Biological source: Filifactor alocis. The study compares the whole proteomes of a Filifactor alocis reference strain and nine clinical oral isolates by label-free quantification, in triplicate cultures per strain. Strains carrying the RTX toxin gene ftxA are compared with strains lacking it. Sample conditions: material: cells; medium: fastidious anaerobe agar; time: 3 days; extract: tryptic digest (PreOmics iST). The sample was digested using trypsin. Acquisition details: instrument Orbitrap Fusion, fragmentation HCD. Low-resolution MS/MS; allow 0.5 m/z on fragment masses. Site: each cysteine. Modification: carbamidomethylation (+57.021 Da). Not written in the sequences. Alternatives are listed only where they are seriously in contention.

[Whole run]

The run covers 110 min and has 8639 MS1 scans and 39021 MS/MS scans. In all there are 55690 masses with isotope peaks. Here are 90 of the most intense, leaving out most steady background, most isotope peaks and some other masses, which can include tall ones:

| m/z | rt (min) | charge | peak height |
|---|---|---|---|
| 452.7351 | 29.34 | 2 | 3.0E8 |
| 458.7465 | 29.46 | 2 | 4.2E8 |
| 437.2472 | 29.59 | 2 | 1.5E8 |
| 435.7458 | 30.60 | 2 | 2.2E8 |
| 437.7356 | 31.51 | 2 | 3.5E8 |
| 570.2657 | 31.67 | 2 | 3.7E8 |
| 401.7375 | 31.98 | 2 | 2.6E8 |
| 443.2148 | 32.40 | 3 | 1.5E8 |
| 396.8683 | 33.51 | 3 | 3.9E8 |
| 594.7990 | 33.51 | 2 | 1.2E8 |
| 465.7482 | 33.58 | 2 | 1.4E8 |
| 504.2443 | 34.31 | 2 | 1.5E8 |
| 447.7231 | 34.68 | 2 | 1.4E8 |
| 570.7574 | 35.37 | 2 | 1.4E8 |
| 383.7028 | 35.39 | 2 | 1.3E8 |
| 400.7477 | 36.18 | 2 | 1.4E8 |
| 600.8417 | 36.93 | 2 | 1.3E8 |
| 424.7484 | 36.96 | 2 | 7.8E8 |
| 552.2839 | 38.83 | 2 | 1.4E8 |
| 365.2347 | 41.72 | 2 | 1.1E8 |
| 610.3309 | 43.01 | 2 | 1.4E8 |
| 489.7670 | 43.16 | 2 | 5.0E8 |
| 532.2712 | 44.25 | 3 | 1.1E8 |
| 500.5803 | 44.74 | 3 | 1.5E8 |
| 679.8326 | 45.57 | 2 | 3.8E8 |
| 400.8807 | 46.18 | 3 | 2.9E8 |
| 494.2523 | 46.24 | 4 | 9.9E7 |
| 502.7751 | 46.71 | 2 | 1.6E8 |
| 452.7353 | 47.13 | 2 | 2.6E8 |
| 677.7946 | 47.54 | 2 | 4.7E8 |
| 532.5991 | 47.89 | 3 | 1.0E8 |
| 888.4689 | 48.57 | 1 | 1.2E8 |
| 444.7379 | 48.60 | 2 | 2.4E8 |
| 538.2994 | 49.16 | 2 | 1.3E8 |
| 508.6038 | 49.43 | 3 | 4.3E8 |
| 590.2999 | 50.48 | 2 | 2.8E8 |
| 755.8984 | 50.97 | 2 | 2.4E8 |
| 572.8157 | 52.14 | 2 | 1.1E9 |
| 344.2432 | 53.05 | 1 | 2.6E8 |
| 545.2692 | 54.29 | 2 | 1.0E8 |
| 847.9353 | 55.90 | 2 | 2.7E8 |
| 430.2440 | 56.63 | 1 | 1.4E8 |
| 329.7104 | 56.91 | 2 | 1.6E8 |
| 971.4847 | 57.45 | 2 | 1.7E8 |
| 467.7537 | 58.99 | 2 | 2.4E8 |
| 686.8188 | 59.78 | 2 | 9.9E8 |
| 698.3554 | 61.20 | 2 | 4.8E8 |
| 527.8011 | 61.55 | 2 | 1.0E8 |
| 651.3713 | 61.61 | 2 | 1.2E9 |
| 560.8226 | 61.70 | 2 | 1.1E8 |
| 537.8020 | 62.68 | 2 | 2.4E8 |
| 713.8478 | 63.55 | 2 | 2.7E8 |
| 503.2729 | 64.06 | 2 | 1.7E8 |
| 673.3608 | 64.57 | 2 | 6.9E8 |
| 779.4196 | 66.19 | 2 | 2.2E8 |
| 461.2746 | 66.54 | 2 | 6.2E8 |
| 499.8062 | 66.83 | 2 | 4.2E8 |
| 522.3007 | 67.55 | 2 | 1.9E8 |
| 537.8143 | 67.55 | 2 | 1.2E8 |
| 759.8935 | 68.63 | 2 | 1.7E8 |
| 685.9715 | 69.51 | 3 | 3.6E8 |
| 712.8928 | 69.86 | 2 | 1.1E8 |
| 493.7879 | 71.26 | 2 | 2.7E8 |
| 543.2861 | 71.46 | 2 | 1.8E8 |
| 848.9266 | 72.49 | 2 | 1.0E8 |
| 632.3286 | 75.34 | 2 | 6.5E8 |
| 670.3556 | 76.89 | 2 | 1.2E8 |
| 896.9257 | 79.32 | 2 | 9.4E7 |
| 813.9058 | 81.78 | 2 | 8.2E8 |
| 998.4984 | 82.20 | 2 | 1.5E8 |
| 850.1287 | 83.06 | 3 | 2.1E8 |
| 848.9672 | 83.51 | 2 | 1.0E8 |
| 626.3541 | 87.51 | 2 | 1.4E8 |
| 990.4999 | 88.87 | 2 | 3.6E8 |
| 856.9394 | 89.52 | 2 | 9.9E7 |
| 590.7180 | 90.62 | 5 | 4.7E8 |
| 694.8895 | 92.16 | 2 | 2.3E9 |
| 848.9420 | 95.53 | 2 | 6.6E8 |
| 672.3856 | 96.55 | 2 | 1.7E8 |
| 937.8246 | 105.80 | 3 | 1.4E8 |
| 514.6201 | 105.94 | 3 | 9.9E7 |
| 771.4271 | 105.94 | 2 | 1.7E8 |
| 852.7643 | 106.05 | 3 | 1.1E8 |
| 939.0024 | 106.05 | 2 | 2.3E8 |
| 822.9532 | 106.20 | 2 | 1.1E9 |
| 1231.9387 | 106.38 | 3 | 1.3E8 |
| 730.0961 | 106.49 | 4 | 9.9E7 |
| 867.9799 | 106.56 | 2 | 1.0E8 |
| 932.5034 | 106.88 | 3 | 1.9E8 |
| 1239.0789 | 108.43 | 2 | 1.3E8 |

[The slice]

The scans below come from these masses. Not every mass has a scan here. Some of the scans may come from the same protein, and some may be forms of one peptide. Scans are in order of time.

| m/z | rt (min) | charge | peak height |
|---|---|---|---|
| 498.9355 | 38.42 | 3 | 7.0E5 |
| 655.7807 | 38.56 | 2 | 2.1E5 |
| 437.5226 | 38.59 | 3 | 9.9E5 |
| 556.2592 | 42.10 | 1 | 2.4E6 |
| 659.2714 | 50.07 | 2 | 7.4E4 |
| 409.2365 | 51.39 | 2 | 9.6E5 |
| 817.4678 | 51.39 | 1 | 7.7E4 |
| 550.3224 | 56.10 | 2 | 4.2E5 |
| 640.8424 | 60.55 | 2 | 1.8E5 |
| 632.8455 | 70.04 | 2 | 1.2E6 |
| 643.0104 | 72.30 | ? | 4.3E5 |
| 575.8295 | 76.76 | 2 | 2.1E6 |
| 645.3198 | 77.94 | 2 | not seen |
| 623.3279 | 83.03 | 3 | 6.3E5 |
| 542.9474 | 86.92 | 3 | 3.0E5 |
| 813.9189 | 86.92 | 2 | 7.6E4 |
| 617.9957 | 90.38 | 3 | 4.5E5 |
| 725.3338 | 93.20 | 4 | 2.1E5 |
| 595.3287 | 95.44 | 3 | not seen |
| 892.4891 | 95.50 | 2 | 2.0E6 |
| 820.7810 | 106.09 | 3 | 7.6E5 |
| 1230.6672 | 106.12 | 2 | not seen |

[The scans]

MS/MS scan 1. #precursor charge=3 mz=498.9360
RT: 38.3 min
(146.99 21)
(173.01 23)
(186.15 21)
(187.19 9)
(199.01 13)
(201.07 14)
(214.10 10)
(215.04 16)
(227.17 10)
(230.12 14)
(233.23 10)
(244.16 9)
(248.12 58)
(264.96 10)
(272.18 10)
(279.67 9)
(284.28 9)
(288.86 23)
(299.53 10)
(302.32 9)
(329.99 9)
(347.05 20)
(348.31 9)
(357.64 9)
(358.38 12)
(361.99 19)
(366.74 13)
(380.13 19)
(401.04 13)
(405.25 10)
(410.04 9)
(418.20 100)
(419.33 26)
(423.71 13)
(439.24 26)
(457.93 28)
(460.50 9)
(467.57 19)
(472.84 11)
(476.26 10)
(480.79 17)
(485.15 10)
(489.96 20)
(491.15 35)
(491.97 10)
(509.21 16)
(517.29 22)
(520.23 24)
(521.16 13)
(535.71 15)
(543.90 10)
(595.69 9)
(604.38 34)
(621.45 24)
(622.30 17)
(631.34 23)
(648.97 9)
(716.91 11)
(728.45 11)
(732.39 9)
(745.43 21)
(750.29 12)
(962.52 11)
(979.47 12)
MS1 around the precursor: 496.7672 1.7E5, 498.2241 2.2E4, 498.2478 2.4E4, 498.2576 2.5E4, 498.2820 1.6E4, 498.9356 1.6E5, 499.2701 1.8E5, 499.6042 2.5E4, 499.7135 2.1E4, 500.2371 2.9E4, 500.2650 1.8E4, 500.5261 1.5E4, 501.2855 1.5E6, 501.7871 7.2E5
Identified fragments:
y1	146.99
y2-H2O	230.12
y2	248.12
y3	347.05
b3	380.13
y4	418.20
y4 13C	419.33
b8-H2O 2+	480.79
b8 2+	489.96
b4-H2O	491.15
b4-H2O 13C	491.97
b4	509.21
y5	517.29
y6	631.34
y7	745.43
b6	750.29
Call: EIHELQNNVAVTK 99%
From: V-type ATPase 116kDa subunit family protein (HMPREF0389_01297, D6GT59)

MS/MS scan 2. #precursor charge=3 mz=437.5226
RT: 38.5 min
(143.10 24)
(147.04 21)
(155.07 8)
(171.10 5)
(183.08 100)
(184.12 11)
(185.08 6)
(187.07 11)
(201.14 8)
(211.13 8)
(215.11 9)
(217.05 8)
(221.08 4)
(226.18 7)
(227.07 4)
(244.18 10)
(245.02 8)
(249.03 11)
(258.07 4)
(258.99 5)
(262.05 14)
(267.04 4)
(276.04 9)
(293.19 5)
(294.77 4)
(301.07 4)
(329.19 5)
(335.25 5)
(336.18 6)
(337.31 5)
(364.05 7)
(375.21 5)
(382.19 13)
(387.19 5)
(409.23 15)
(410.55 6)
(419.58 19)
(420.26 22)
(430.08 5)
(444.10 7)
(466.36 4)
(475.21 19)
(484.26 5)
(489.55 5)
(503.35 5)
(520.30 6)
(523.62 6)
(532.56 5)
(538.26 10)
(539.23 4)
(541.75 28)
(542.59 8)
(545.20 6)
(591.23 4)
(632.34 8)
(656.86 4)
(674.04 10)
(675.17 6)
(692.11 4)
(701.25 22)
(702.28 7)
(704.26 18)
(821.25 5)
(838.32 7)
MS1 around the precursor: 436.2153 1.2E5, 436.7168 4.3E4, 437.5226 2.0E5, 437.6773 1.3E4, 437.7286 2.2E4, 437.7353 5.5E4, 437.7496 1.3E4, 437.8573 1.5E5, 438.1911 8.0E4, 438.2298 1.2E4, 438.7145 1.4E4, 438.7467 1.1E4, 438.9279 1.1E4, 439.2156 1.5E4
Identified fragments:
y1	147.04
a2	201.14
y2	262.05
b6 2+	387.19
y3	409.23
y6 2+	419.58
y7-H2O 2+	475.21
y7 2+	484.26
y4	538.26
y4 13C	539.23
y8 2+	541.75
y9 2+	591.23
y5	701.25
y5 13C	702.28
y6	838.32
Call: EVDEHYEFDK 99%
From: V-type ATPase 116kDa subunit family protein (HMPREF0389_01297, D6GT59)

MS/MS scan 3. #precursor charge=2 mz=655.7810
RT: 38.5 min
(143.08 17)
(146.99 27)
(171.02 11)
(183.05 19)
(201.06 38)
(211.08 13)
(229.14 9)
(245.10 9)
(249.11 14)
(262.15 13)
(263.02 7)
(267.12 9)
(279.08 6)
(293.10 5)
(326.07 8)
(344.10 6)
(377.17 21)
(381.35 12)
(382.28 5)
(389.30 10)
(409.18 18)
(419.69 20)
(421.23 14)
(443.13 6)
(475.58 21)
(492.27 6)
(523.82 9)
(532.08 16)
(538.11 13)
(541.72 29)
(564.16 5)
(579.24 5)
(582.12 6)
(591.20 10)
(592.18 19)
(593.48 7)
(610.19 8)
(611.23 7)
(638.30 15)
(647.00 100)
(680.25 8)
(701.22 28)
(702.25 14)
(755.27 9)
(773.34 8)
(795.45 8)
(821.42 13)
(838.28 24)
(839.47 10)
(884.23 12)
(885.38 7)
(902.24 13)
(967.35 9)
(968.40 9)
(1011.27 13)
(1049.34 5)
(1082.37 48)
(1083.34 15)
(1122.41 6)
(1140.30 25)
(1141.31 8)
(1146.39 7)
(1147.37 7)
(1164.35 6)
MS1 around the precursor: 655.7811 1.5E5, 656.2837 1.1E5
The same neutral mass as scan 2, in a different charge state and at about the same time. Recurring here: that scan's y2, y3, y4, y5, y6, y6 2+, y8 2+ and y9 2+.
Identified fragments:
y1	146.99
a2	201.06
b2-H2O	211.08
b2	229.14
y2-NH3	245.10
y2	262.15
b3-H2O	326.07
b3	344.10
y3	409.18
y6 2+	419.69
y4	538.11
y8 2+	541.72
y9 2+	591.20
b5-H2O	592.18
b5	610.19
precursor-H2O 2+	647.00
y5	701.22
y5 13C	702.25
b6-H2O	755.27
b6	773.34
y6	838.28
y6 13C	839.47
b7-H2O	884.23
b7-H2O 13C	885.38
b7	902.24
y7	967.35
b8	1049.34
y8	1082.37
y8 13C	1083.34
b9-H2O	1146.39
b9	1164.35
Call: EVDEHYEFDK 99%
From: V-type ATPase 116kDa subunit family protein (HMPREF0389_01297, D6GT59)

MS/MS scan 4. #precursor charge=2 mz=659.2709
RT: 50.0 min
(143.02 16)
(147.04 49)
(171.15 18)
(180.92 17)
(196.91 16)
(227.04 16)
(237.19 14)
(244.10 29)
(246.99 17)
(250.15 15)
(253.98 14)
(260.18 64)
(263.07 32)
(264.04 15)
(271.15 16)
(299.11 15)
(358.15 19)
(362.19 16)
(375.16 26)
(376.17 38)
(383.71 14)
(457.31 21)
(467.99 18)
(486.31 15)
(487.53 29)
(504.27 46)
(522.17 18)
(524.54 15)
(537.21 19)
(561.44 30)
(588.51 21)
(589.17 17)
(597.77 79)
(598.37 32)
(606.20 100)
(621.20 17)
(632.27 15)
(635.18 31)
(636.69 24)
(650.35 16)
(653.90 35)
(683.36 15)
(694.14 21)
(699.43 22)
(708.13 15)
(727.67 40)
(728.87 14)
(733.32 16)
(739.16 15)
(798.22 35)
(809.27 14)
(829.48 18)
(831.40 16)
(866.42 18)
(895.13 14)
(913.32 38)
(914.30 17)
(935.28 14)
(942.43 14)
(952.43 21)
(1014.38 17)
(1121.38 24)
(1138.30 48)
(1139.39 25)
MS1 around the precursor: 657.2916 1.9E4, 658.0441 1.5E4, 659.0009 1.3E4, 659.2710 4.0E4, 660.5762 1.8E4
Identified fragments: no assignments
Call: no peptide assigned

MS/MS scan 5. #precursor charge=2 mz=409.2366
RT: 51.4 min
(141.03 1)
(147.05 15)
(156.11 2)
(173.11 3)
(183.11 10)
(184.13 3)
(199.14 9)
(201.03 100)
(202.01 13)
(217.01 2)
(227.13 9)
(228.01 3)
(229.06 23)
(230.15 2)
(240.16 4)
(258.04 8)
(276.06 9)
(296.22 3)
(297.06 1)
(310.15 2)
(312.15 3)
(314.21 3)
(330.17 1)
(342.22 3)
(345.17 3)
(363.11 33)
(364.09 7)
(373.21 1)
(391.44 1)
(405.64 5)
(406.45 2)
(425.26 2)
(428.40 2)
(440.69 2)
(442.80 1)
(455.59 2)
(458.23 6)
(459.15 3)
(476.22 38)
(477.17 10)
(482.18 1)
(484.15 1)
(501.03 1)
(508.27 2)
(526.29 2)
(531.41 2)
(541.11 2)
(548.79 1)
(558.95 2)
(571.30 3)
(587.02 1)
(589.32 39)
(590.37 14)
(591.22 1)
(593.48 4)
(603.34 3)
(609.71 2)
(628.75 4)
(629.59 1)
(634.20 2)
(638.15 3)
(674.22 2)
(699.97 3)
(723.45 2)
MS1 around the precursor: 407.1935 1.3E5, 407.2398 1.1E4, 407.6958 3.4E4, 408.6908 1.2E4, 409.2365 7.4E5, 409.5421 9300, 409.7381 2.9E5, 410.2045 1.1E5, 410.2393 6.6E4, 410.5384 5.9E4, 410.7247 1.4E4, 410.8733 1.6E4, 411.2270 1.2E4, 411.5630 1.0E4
Identified fragments:
y1	147.05
a2	201.03
b2	229.06
y2-H2O	258.04
y2	276.06
a3	314.21
b3	342.22
y3-H2O	345.17
y3	363.11
y3 13C	364.09
y4-H2O	458.23
y4	476.22
y4 13C	477.17
y5-H2O	571.30
y5	589.32
y5 13C	590.37
Call: DLILSEK 98%
From: V-type ATPase 116kDa subunit family protein (HMPREF0389_01297, D6GT59)

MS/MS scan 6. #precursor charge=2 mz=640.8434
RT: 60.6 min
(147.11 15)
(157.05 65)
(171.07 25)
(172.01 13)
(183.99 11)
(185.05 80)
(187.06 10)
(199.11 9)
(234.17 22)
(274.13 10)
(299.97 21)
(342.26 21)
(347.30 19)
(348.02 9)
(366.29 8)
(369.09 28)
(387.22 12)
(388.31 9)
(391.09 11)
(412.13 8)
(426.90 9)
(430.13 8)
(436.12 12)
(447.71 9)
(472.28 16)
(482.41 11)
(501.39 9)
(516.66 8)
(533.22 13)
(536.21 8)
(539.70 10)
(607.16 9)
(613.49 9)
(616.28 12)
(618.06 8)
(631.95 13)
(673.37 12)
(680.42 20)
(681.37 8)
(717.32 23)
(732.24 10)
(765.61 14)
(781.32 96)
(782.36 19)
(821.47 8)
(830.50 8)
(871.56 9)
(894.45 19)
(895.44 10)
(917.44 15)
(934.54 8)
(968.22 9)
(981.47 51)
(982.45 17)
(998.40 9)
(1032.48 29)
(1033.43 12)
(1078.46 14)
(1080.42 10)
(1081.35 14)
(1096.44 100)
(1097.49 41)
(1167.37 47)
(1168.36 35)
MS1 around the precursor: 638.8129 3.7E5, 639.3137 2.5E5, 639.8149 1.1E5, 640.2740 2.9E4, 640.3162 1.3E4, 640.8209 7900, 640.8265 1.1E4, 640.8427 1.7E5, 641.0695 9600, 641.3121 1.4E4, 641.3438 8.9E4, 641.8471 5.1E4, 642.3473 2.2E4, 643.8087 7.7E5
Identified fragments:
y1	147.11
a2	157.05
b2	185.05
y2	234.17
b3	299.97
y3	347.30
b4-H2O	369.09
b4	387.22
y8 2+	447.71
a5	472.28
b5-H2O or y9-H2O 2+	482.41
y5	533.22
precursor-H2O 2+	631.95
y6	680.42
y6 13C	681.37
y7	781.32
y7 13C	782.36
y8	894.45
y8 13C	895.44
b9	934.54
y9	981.47
y9 13C	982.45
y10-H2O	1078.46
y10	1096.44
y10 13C	1097.49
y11	1167.37
y11 13C	1168.36
Call: IADSLTM(+15.99)SVLSK 99%
From: V-type ATPase 116kDa subunit family protein (HMPREF0389_01297, D6GT59)

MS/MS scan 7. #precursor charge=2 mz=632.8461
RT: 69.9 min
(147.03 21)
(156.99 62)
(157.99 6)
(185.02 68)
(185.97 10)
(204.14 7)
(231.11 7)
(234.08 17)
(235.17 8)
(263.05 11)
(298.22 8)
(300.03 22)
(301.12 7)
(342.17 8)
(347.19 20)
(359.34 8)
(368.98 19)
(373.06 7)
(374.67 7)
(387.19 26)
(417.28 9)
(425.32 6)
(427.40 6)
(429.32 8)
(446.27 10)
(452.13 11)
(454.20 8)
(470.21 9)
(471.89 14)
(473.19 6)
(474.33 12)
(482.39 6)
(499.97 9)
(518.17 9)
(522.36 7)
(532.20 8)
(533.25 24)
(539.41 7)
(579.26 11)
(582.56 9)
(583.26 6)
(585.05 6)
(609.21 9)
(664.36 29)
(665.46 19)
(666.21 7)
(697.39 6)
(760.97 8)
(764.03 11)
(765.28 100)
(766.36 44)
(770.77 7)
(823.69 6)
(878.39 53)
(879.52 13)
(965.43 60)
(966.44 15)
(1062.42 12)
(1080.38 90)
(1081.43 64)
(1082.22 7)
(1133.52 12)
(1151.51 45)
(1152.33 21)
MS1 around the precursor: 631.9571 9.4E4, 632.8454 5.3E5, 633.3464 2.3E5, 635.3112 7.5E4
Against scan 6, the neutral mass is about 15.99 Da lighter. Recurring here: that scan's b2, b3, b4, y1, y2, y3 and y5. Moved by the same mass: scan 6's y6 to 664.36, y7 to 765.28, y8 to 878.39, y9 to 965.43, y10 to 1080.38.
Identified fragments:
y1	147.03
a2	156.99
b2	185.02
y2	234.08
b3	300.03
y3	347.19
b4	387.19
y4	446.27
y9-H2O 2+	474.33
y5	533.25
b6-H2O	583.26
y6	664.36
y7	765.28
y7 13C	766.36
y8	878.39
y8 13C	879.52
y9	965.43
y9 13C	966.44
y10-H2O	1062.42
y10	1080.38
y10 13C	1081.43
y11-H2O	1133.52
y11	1151.51
y11 13C	1152.33
Call: IADSLTMSVLSK 99%
From: V-type ATPase 116kDa subunit family protein (HMPREF0389_01297, D6GT59)

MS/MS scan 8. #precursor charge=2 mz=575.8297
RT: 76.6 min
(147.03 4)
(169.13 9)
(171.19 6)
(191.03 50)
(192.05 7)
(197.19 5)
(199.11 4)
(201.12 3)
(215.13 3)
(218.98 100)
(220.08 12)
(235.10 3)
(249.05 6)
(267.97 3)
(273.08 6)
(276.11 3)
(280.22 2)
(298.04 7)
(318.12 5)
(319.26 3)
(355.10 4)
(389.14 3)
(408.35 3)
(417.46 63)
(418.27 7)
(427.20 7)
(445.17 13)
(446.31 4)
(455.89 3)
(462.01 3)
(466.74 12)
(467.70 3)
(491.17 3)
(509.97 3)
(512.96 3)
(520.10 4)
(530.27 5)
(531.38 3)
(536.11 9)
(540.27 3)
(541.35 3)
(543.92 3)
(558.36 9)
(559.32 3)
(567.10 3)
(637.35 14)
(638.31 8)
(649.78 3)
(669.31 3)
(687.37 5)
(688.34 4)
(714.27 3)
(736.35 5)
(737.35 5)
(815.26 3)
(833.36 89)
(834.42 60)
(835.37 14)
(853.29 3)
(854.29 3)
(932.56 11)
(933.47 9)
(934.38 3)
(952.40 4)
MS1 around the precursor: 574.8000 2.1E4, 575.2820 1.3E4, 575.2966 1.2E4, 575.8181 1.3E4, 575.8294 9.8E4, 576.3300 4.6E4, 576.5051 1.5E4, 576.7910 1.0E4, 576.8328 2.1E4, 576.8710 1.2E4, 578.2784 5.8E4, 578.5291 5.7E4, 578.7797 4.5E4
Identified fragments:
y1	147.03
a2	191.03
b2-H2O	201.12
b2	218.98
y2	276.11
b3	318.12
y3	389.14
y7 2+	417.46
y8 2+	466.74
y4	536.11
y5	637.35
y6	736.35
y7	833.36
y7 13C	834.42
y8	932.56
Call: AFVPVTFIEK 99%
From: V-type ATPase 116kDa subunit family protein (HMPREF0389_01297, D6GT59)

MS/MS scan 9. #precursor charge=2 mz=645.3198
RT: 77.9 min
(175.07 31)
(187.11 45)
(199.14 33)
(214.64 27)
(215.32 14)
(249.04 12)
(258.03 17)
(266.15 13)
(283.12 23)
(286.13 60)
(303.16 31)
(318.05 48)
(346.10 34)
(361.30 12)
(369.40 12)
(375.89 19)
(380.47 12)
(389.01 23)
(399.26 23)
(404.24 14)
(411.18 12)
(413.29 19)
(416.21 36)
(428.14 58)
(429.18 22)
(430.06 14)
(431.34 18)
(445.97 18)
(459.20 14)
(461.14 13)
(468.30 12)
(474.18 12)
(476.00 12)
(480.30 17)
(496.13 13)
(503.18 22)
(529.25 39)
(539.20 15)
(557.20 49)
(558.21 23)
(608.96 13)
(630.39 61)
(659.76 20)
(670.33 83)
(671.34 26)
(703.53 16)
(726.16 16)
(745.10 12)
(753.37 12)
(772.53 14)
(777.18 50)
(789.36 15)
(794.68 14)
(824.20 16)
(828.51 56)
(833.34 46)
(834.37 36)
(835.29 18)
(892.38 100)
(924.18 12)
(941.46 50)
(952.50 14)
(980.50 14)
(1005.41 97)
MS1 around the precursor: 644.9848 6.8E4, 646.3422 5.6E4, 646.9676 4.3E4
Identified fragments: no assignments
Call: no confident match

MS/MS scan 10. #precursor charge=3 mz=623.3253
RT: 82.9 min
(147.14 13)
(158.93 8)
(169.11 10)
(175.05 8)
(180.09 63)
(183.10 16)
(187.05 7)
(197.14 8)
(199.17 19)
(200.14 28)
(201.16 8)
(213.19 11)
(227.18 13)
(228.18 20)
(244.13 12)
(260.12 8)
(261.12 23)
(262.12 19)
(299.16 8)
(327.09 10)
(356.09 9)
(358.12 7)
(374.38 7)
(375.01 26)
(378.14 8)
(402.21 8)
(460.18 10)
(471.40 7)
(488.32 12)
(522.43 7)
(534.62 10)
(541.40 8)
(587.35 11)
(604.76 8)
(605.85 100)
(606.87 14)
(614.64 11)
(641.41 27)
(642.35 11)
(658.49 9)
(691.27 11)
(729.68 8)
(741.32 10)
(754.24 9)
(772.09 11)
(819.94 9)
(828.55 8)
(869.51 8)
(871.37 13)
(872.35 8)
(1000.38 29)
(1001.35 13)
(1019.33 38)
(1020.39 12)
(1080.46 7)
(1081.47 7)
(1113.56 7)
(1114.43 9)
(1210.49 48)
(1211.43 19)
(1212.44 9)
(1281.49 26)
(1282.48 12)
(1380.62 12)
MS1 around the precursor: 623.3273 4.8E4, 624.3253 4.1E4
Identified fragments:
y1	147.14
y3 2+	187.05
y2	260.12
b2	261.12
b3-NH3	358.12
b3	375.01
a4	460.18
y4 or b4	488.32
b5	587.35
y10 2+	605.85
y11 2+	641.41
b6	658.49
y12 2+ or b12 2+	691.27
y7	871.37
y7 13C	872.35
y8	1000.38
y8 13C	1001.35
y9	1113.56
y10	1210.49
y10 13C	1211.43
y11	1281.49
y11 13C	1282.48
y12 or b12	1380.62
Call: LM(+15.99)NIVAPIEDMHDILK 99%
From: V-type ATPase 116kDa subunit family protein (HMPREF0389_01297, D6GT59)

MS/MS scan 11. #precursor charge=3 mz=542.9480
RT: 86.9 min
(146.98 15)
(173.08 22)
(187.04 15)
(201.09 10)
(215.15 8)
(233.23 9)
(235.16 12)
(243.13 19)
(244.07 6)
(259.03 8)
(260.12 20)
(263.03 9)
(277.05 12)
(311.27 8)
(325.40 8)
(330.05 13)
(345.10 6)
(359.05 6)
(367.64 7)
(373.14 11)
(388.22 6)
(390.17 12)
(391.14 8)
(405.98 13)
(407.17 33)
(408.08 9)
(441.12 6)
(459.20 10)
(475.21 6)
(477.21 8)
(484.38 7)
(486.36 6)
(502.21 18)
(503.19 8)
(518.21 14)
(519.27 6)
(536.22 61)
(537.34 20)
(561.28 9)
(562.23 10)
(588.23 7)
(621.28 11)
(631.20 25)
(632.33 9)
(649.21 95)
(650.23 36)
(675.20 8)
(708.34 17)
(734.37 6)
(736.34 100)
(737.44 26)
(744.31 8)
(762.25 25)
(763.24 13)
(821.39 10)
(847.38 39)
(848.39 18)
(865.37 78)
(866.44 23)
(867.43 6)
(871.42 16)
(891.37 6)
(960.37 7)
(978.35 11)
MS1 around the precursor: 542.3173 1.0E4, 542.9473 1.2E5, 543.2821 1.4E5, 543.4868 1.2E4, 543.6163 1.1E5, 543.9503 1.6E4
Identified fragments:
y1	146.98
b3 2+	187.04
y2-NH3	243.13
b2	244.07
y2	260.12
y5 2+ or b5 2+	325.40
a3	345.10
y3-NH3	390.17
y3	407.17
y3 13C	408.08
b4	502.21
y4-H2O	518.21
y4	536.22
y4 13C	537.34
b5-H2O or y5-H2O	631.20
b5 or y5	649.21
b11-H2O 2+	675.20
y6	736.34
y6 13C	737.44
b6-H2O	744.31
b6	762.25
b6 13C	763.24
y7	865.37
y7 13C	866.44
b7	891.37
b8	978.35
Call: DKEEFLESIEFLK 99%
From: V-type ATPase 116kDa subunit family protein (HMPREF0389_01297, D6GT59)

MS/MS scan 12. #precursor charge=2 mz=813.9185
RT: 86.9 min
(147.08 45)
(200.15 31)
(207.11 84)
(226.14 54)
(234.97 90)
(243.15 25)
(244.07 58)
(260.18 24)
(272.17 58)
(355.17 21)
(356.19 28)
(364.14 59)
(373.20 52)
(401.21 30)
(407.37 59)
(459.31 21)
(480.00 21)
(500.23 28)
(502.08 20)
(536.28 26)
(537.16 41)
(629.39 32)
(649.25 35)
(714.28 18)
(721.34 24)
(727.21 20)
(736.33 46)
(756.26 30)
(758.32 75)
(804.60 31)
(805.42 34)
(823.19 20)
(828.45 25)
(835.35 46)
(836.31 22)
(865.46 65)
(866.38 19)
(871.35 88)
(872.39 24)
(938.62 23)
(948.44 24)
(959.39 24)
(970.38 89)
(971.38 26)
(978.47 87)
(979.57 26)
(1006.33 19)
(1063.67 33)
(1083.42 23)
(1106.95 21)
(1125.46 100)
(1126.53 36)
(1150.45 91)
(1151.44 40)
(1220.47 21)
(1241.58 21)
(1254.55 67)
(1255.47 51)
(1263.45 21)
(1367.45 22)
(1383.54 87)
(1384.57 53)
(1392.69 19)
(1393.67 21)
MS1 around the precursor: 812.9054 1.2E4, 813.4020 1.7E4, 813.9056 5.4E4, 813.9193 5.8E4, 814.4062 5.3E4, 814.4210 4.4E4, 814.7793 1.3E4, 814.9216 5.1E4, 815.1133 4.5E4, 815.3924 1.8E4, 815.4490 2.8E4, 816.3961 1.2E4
Same neutral mass as scan 11, at another charge and at about the same time. Recurring here: scan 11's b2, b4, y1, y2, y3, y4, y6 and y7.
Identified fragments:
y1	147.08
b2-H2O	226.14
y2-NH3	243.15
b2	244.07
y2	260.18
b3-H2O	355.17
b3-NH3	356.19
b3	373.20
y3	407.37
b4	502.08
y4	536.28
b5 or y5	649.25
y6	736.33
y12 2+	756.26
precursor-H2O 2+	804.60
y7	865.46
y7 13C	866.38
y8	978.47
y8 13C	979.57
y9	1125.46
y9 13C	1126.53
b10	1220.47
y10	1254.55
y10 13C	1255.47
b11	1367.45
y11	1383.54
y11 13C	1384.57
Call: DKEEFLESIEFLK 99%
From: V-type ATPase 116kDa subunit family protein (HMPREF0389_01297, D6GT59)

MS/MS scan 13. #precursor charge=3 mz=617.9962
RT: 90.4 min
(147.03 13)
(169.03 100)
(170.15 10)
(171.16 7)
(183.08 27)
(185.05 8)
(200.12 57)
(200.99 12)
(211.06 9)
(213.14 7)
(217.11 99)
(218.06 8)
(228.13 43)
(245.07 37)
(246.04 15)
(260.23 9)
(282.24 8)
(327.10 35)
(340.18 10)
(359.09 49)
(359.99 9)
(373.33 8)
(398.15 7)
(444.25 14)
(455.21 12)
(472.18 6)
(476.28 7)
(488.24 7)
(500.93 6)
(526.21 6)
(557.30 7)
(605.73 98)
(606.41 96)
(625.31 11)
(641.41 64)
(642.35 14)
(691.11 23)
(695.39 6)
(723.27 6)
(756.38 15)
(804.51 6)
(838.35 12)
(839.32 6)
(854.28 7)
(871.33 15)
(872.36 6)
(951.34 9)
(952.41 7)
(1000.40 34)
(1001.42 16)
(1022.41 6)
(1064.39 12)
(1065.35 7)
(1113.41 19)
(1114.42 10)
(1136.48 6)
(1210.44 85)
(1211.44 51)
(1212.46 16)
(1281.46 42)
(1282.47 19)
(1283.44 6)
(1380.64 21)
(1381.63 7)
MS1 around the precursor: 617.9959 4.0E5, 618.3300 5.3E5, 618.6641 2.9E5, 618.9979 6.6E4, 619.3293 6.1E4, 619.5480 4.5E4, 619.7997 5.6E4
Relative to scan 10, the neutral mass is about 15.99 Da lighter. Shared peaks include that scan's y2, y7, y8, y9, y10, y10 2+, y11 and y11 2+. Moved by the same mass: scan 10's b2 to 245.07, b3 to 359.09.
Identified fragments:
y1	147.03
a2	217.11
b2	245.07
y2	260.23
b3	359.09
b3 13C	359.99
y3	373.33
a4	444.25
b4	472.18
y4	488.24
y8 2+	500.93
y9 2+	557.30
y10 2+	605.73
y5	625.31
y11 2+	641.41
y12 2+	691.11
y6	756.38
y14 2+	804.51
y7-NH3	854.28
y7	871.33
y7 13C	872.36
y8	1000.40
y8 13C	1001.42
y9	1113.41
y9 13C	1114.42
y10	1210.44
y10 13C	1211.44
y11	1281.46
y11 13C	1282.47
y12	1380.64
y12 13C	1381.63
Call: LMNIVAPIEDMHDILK 99%
From: V-type ATPase 116kDa subunit family protein (HMPREF0389_01297, D6GT59)

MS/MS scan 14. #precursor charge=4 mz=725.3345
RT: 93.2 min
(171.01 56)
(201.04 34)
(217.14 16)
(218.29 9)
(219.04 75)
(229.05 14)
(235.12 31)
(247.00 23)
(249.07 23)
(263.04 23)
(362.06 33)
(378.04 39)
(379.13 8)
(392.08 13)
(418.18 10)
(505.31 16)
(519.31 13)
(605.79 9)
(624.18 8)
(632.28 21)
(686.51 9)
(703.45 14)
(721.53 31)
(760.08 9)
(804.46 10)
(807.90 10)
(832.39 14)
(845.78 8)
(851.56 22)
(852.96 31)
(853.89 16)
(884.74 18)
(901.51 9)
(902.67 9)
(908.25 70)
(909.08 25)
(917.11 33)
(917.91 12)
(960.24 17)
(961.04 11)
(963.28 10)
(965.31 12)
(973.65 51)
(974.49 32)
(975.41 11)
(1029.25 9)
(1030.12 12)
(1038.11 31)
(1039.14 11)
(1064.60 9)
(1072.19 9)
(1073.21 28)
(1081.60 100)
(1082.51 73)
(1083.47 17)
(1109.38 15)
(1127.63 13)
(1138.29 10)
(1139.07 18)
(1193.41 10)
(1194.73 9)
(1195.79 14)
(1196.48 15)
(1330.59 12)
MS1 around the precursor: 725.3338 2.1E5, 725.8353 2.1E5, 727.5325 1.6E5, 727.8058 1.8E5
Identified fragments:
a2	219.04
b2-H2O	229.05
b2	247.00
b3	362.06
y5	519.31
b5	624.18
y6	632.28
y18 3+ or y12-H2O 2+	721.53
y14 2+	852.96
y15 2+	917.11
y16 2+	973.65
y17 2+	1038.11
y18 2+	1081.60
y19 2+	1138.29
y10	1193.41
y20 2+	1195.79
y11	1330.59
Call: DMDFDISEIQNMEHFNYHIGTLTK 99%
From: V-type ATPase 116kDa subunit family protein (HMPREF0389_01297, D6GT59)

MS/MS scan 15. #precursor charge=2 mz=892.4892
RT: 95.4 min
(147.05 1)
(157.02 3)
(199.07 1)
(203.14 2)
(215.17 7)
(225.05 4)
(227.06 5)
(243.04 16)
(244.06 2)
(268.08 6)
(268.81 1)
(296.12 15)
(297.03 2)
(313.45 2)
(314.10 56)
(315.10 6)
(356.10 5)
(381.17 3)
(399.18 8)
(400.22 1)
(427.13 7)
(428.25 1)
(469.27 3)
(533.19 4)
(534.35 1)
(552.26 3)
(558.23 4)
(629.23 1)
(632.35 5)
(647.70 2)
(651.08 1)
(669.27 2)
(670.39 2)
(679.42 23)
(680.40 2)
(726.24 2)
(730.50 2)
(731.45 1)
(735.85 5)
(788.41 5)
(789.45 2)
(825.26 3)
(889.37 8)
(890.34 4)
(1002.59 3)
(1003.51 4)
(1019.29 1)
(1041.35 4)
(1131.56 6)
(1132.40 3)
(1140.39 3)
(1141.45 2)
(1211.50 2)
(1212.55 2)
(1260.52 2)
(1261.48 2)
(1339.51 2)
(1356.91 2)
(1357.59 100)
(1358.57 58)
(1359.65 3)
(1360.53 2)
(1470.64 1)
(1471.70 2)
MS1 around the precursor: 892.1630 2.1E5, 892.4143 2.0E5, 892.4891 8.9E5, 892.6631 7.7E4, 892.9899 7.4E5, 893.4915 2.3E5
Identified fragments:
y1	147.05
a2	215.17
b2-H2O	225.05
b2	243.04
b3-H2O	296.12
b3	314.10
a4	399.18
b4	427.13
y5	533.19
y5 13C	534.35
y6	632.35
y13 2+	679.42
y14 2+	735.85
y8	788.41
y8 13C	789.45
y9	889.37
y9 13C	890.34
y10	1002.59
y11	1131.56
y11 13C	1132.40
y12	1260.52
y12 13C	1261.48
y13	1357.59
y13 13C	1358.57
Call: EIAIPEELTGVVSEVAK 99%
From: V-type ATPase 116kDa subunit family protein (HMPREF0389_01297, D6GT59)

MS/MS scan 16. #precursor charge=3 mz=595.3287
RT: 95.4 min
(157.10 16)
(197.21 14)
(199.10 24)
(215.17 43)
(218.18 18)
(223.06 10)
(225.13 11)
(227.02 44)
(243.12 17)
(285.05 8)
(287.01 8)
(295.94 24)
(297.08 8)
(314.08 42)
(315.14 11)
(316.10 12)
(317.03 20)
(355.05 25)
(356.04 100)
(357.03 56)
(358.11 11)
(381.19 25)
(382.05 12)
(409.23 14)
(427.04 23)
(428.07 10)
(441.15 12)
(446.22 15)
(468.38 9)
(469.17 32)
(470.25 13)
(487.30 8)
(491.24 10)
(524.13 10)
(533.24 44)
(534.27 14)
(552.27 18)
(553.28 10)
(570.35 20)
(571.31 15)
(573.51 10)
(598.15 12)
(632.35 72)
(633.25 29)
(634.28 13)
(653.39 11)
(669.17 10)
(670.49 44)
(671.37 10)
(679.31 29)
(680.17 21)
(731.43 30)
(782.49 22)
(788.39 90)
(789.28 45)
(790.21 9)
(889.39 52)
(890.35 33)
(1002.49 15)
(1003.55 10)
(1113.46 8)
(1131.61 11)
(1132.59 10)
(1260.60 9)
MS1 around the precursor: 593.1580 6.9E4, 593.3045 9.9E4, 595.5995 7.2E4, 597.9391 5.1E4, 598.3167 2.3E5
Same neutral mass as scan 15, at another charge and at about the same time. The peaks in common include scan 15's y5, y6, y8, y9, y10, y11, y12 and y13 2+.
Identified fragments:
a2	215.17
y2	218.18
b2-H2O	225.13
b2	243.12
b3	314.08
y3	317.03
b4-H2O	409.23
b4	427.04
y4	446.22
b5	524.13
y5	533.24
y5 13C	534.27
y6	632.35
y6 13C	633.25
b6	653.39
y13 2+	679.31
y7	731.43
b7	782.49
y8	788.39
y8 13C	789.28
y9	889.39
y9 13C	890.35
y10	1002.49
y10 13C	1003.55
y11	1131.61
y11 13C	1132.59
y12	1260.60
Call: EIAIPEELTGVVSEVAK 99%
From: V-type ATPase 116kDa subunit family protein (HMPREF0389_01297, D6GT59)

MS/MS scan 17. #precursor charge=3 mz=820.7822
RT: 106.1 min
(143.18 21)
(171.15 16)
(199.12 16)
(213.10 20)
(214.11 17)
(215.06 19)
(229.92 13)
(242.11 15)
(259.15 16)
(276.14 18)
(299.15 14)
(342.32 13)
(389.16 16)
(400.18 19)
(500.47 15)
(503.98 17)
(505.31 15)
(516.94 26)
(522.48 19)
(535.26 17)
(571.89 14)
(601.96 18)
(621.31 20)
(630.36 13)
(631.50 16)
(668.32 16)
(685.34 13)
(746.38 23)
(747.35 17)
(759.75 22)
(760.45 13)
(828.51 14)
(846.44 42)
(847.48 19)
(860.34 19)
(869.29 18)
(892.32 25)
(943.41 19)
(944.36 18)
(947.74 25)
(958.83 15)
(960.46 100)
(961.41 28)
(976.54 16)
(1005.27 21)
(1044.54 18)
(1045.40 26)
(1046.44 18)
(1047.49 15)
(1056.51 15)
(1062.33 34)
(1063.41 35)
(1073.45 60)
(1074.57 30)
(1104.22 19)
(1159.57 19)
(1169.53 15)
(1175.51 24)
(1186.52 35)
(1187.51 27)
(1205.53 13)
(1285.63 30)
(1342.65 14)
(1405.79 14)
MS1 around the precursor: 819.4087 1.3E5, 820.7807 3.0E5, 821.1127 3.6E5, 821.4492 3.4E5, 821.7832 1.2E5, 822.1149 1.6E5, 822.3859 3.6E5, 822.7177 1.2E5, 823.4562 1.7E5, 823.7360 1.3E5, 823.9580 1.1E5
Identified fragments:
b2	171.15
y4 2+ or y2-NH3	259.15
y2	276.14
b3	299.15
y3	389.16
b4	400.18
y5	630.36
b12-H2O 2+	685.34
y7	846.44
y7 13C	847.48
y8-NH3	943.41
y8	960.46
y8 13C	961.41
b9-NH3	1045.40
b9-NH3 13C	1046.44
y9-NH3	1056.51
b9	1062.33
y9	1073.45
y9 13C	1074.57
b10	1175.51
y10	1186.52
y10 13C	1187.51
y11	1285.63
Call: GIQTQYLEEIVLLNSELQLEK 99%
From: V-type ATPase 116kDa subunit family protein (HMPREF0389_01297, D6GT59)

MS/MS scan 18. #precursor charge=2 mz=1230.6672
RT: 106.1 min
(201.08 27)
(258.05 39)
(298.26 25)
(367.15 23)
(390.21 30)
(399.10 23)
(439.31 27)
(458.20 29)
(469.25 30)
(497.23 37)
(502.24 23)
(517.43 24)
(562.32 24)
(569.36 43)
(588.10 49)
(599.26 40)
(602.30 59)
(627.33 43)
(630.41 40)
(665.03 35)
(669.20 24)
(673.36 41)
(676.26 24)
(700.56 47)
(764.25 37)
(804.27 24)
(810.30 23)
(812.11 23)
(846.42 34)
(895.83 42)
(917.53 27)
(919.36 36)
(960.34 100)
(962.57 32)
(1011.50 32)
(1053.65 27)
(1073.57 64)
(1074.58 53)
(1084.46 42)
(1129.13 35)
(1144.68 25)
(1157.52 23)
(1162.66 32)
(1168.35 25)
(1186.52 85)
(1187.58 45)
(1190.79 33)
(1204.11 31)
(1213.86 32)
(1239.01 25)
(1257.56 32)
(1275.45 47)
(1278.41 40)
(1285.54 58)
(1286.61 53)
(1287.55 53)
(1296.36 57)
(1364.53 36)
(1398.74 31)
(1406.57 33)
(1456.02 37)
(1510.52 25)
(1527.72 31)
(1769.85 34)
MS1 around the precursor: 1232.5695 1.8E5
Same neutral mass as scan 17, at another charge and at about the same time. Shared peaks include that scan's y5, y7, y8, y9, y10 and y11.
Identified fragments:
y4	517.43
y5	630.41
b6-H2O	673.36
y13 2+	764.25
b7	804.27
y7	846.42
y8	960.34
y9	1073.57
y9 13C	1074.58
b10-H2O	1157.52
y10	1186.52
y10 13C	1187.58
y11	1285.54
y11 13C	1286.61
y12	1398.74
y13	1527.72
y15	1769.85
Call: GIQTQYLEEIVLLNSELQLEK 99%
From: V-type ATPase 116kDa subunit family protein (HMPREF0389_01297, D6GT59)

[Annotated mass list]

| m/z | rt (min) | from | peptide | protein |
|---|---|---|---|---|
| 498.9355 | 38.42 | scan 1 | EIHELQNNVAVTK | V-type ATPase 116kDa subunit family protein (D6GT59) |
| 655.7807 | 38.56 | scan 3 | EVDEHYEFDK | V-type ATPase 116kDa subunit family protein (D6GT59) |
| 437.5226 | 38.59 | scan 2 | EVDEHYEFDK | V-type ATPase 116kDa subunit family protein (D6GT59) |
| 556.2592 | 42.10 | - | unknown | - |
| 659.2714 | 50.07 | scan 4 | unknown | - |
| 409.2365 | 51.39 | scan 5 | DLILSEK | V-type ATPase 116kDa subunit family protein (D6GT59) |
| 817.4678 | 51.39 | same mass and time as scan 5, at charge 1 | DLILSEK | V-type ATPase 116kDa subunit family protein (D6GT59) |
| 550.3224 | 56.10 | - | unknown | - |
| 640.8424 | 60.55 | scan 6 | IADSLTM(+15.99)SVLSK | V-type ATPase 116kDa subunit family protein (D6GT59) |
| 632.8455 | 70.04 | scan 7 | IADSLTMSVLSK | V-type ATPase 116kDa subunit family protein (D6GT59) |
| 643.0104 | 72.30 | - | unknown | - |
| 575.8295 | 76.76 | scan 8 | AFVPVTFIEK | V-type ATPase 116kDa subunit family protein (D6GT59) |
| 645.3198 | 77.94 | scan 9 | unknown | - |
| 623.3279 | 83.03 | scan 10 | LM(+15.99)NIVAPIEDMHDILK | V-type ATPase 116kDa subunit family protein (D6GT59) |
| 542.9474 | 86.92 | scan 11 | DKEEFLESIEFLK | V-type ATPase 116kDa subunit family protein (D6GT59) |
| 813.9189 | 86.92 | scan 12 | DKEEFLESIEFLK | V-type ATPase 116kDa subunit family protein (D6GT59) |
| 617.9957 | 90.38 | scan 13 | LMNIVAPIEDMHDILK | V-type ATPase 116kDa subunit family protein (D6GT59) |
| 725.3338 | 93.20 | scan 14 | DMDFDISEIQNMEHFNYHIGTLTK | V-type ATPase 116kDa subunit family protein (D6GT59) |
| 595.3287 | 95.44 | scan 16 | EIAIPEELTGVVSEVAK | V-type ATPase 116kDa subunit family protein (D6GT59) |
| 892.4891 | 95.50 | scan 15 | EIAIPEELTGVVSEVAK | V-type ATPase 116kDa subunit family protein (D6GT59) |
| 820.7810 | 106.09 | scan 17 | GIQTQYLEEIVLLNSELQLEK | V-type ATPase 116kDa subunit family protein (D6GT59) |
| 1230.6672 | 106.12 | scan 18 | GIQTQYLEEIVLLNSELQLEK | V-type ATPase 116kDa subunit family protein (D6GT59) |

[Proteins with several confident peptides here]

- Scans 1, 2, 3, 5, 6, 7, 8, 10, 11, 12, 13, 14, 15, 16, 17 and 18: 10 peptides of V-type ATPase 116kDa subunit family protein (HMPREF0389_01297, D6GT59). These scans cover residues 8-30, 41-52, 96-105, 133-169, 221-237, 259-292 and 645-654 of its 658 residues.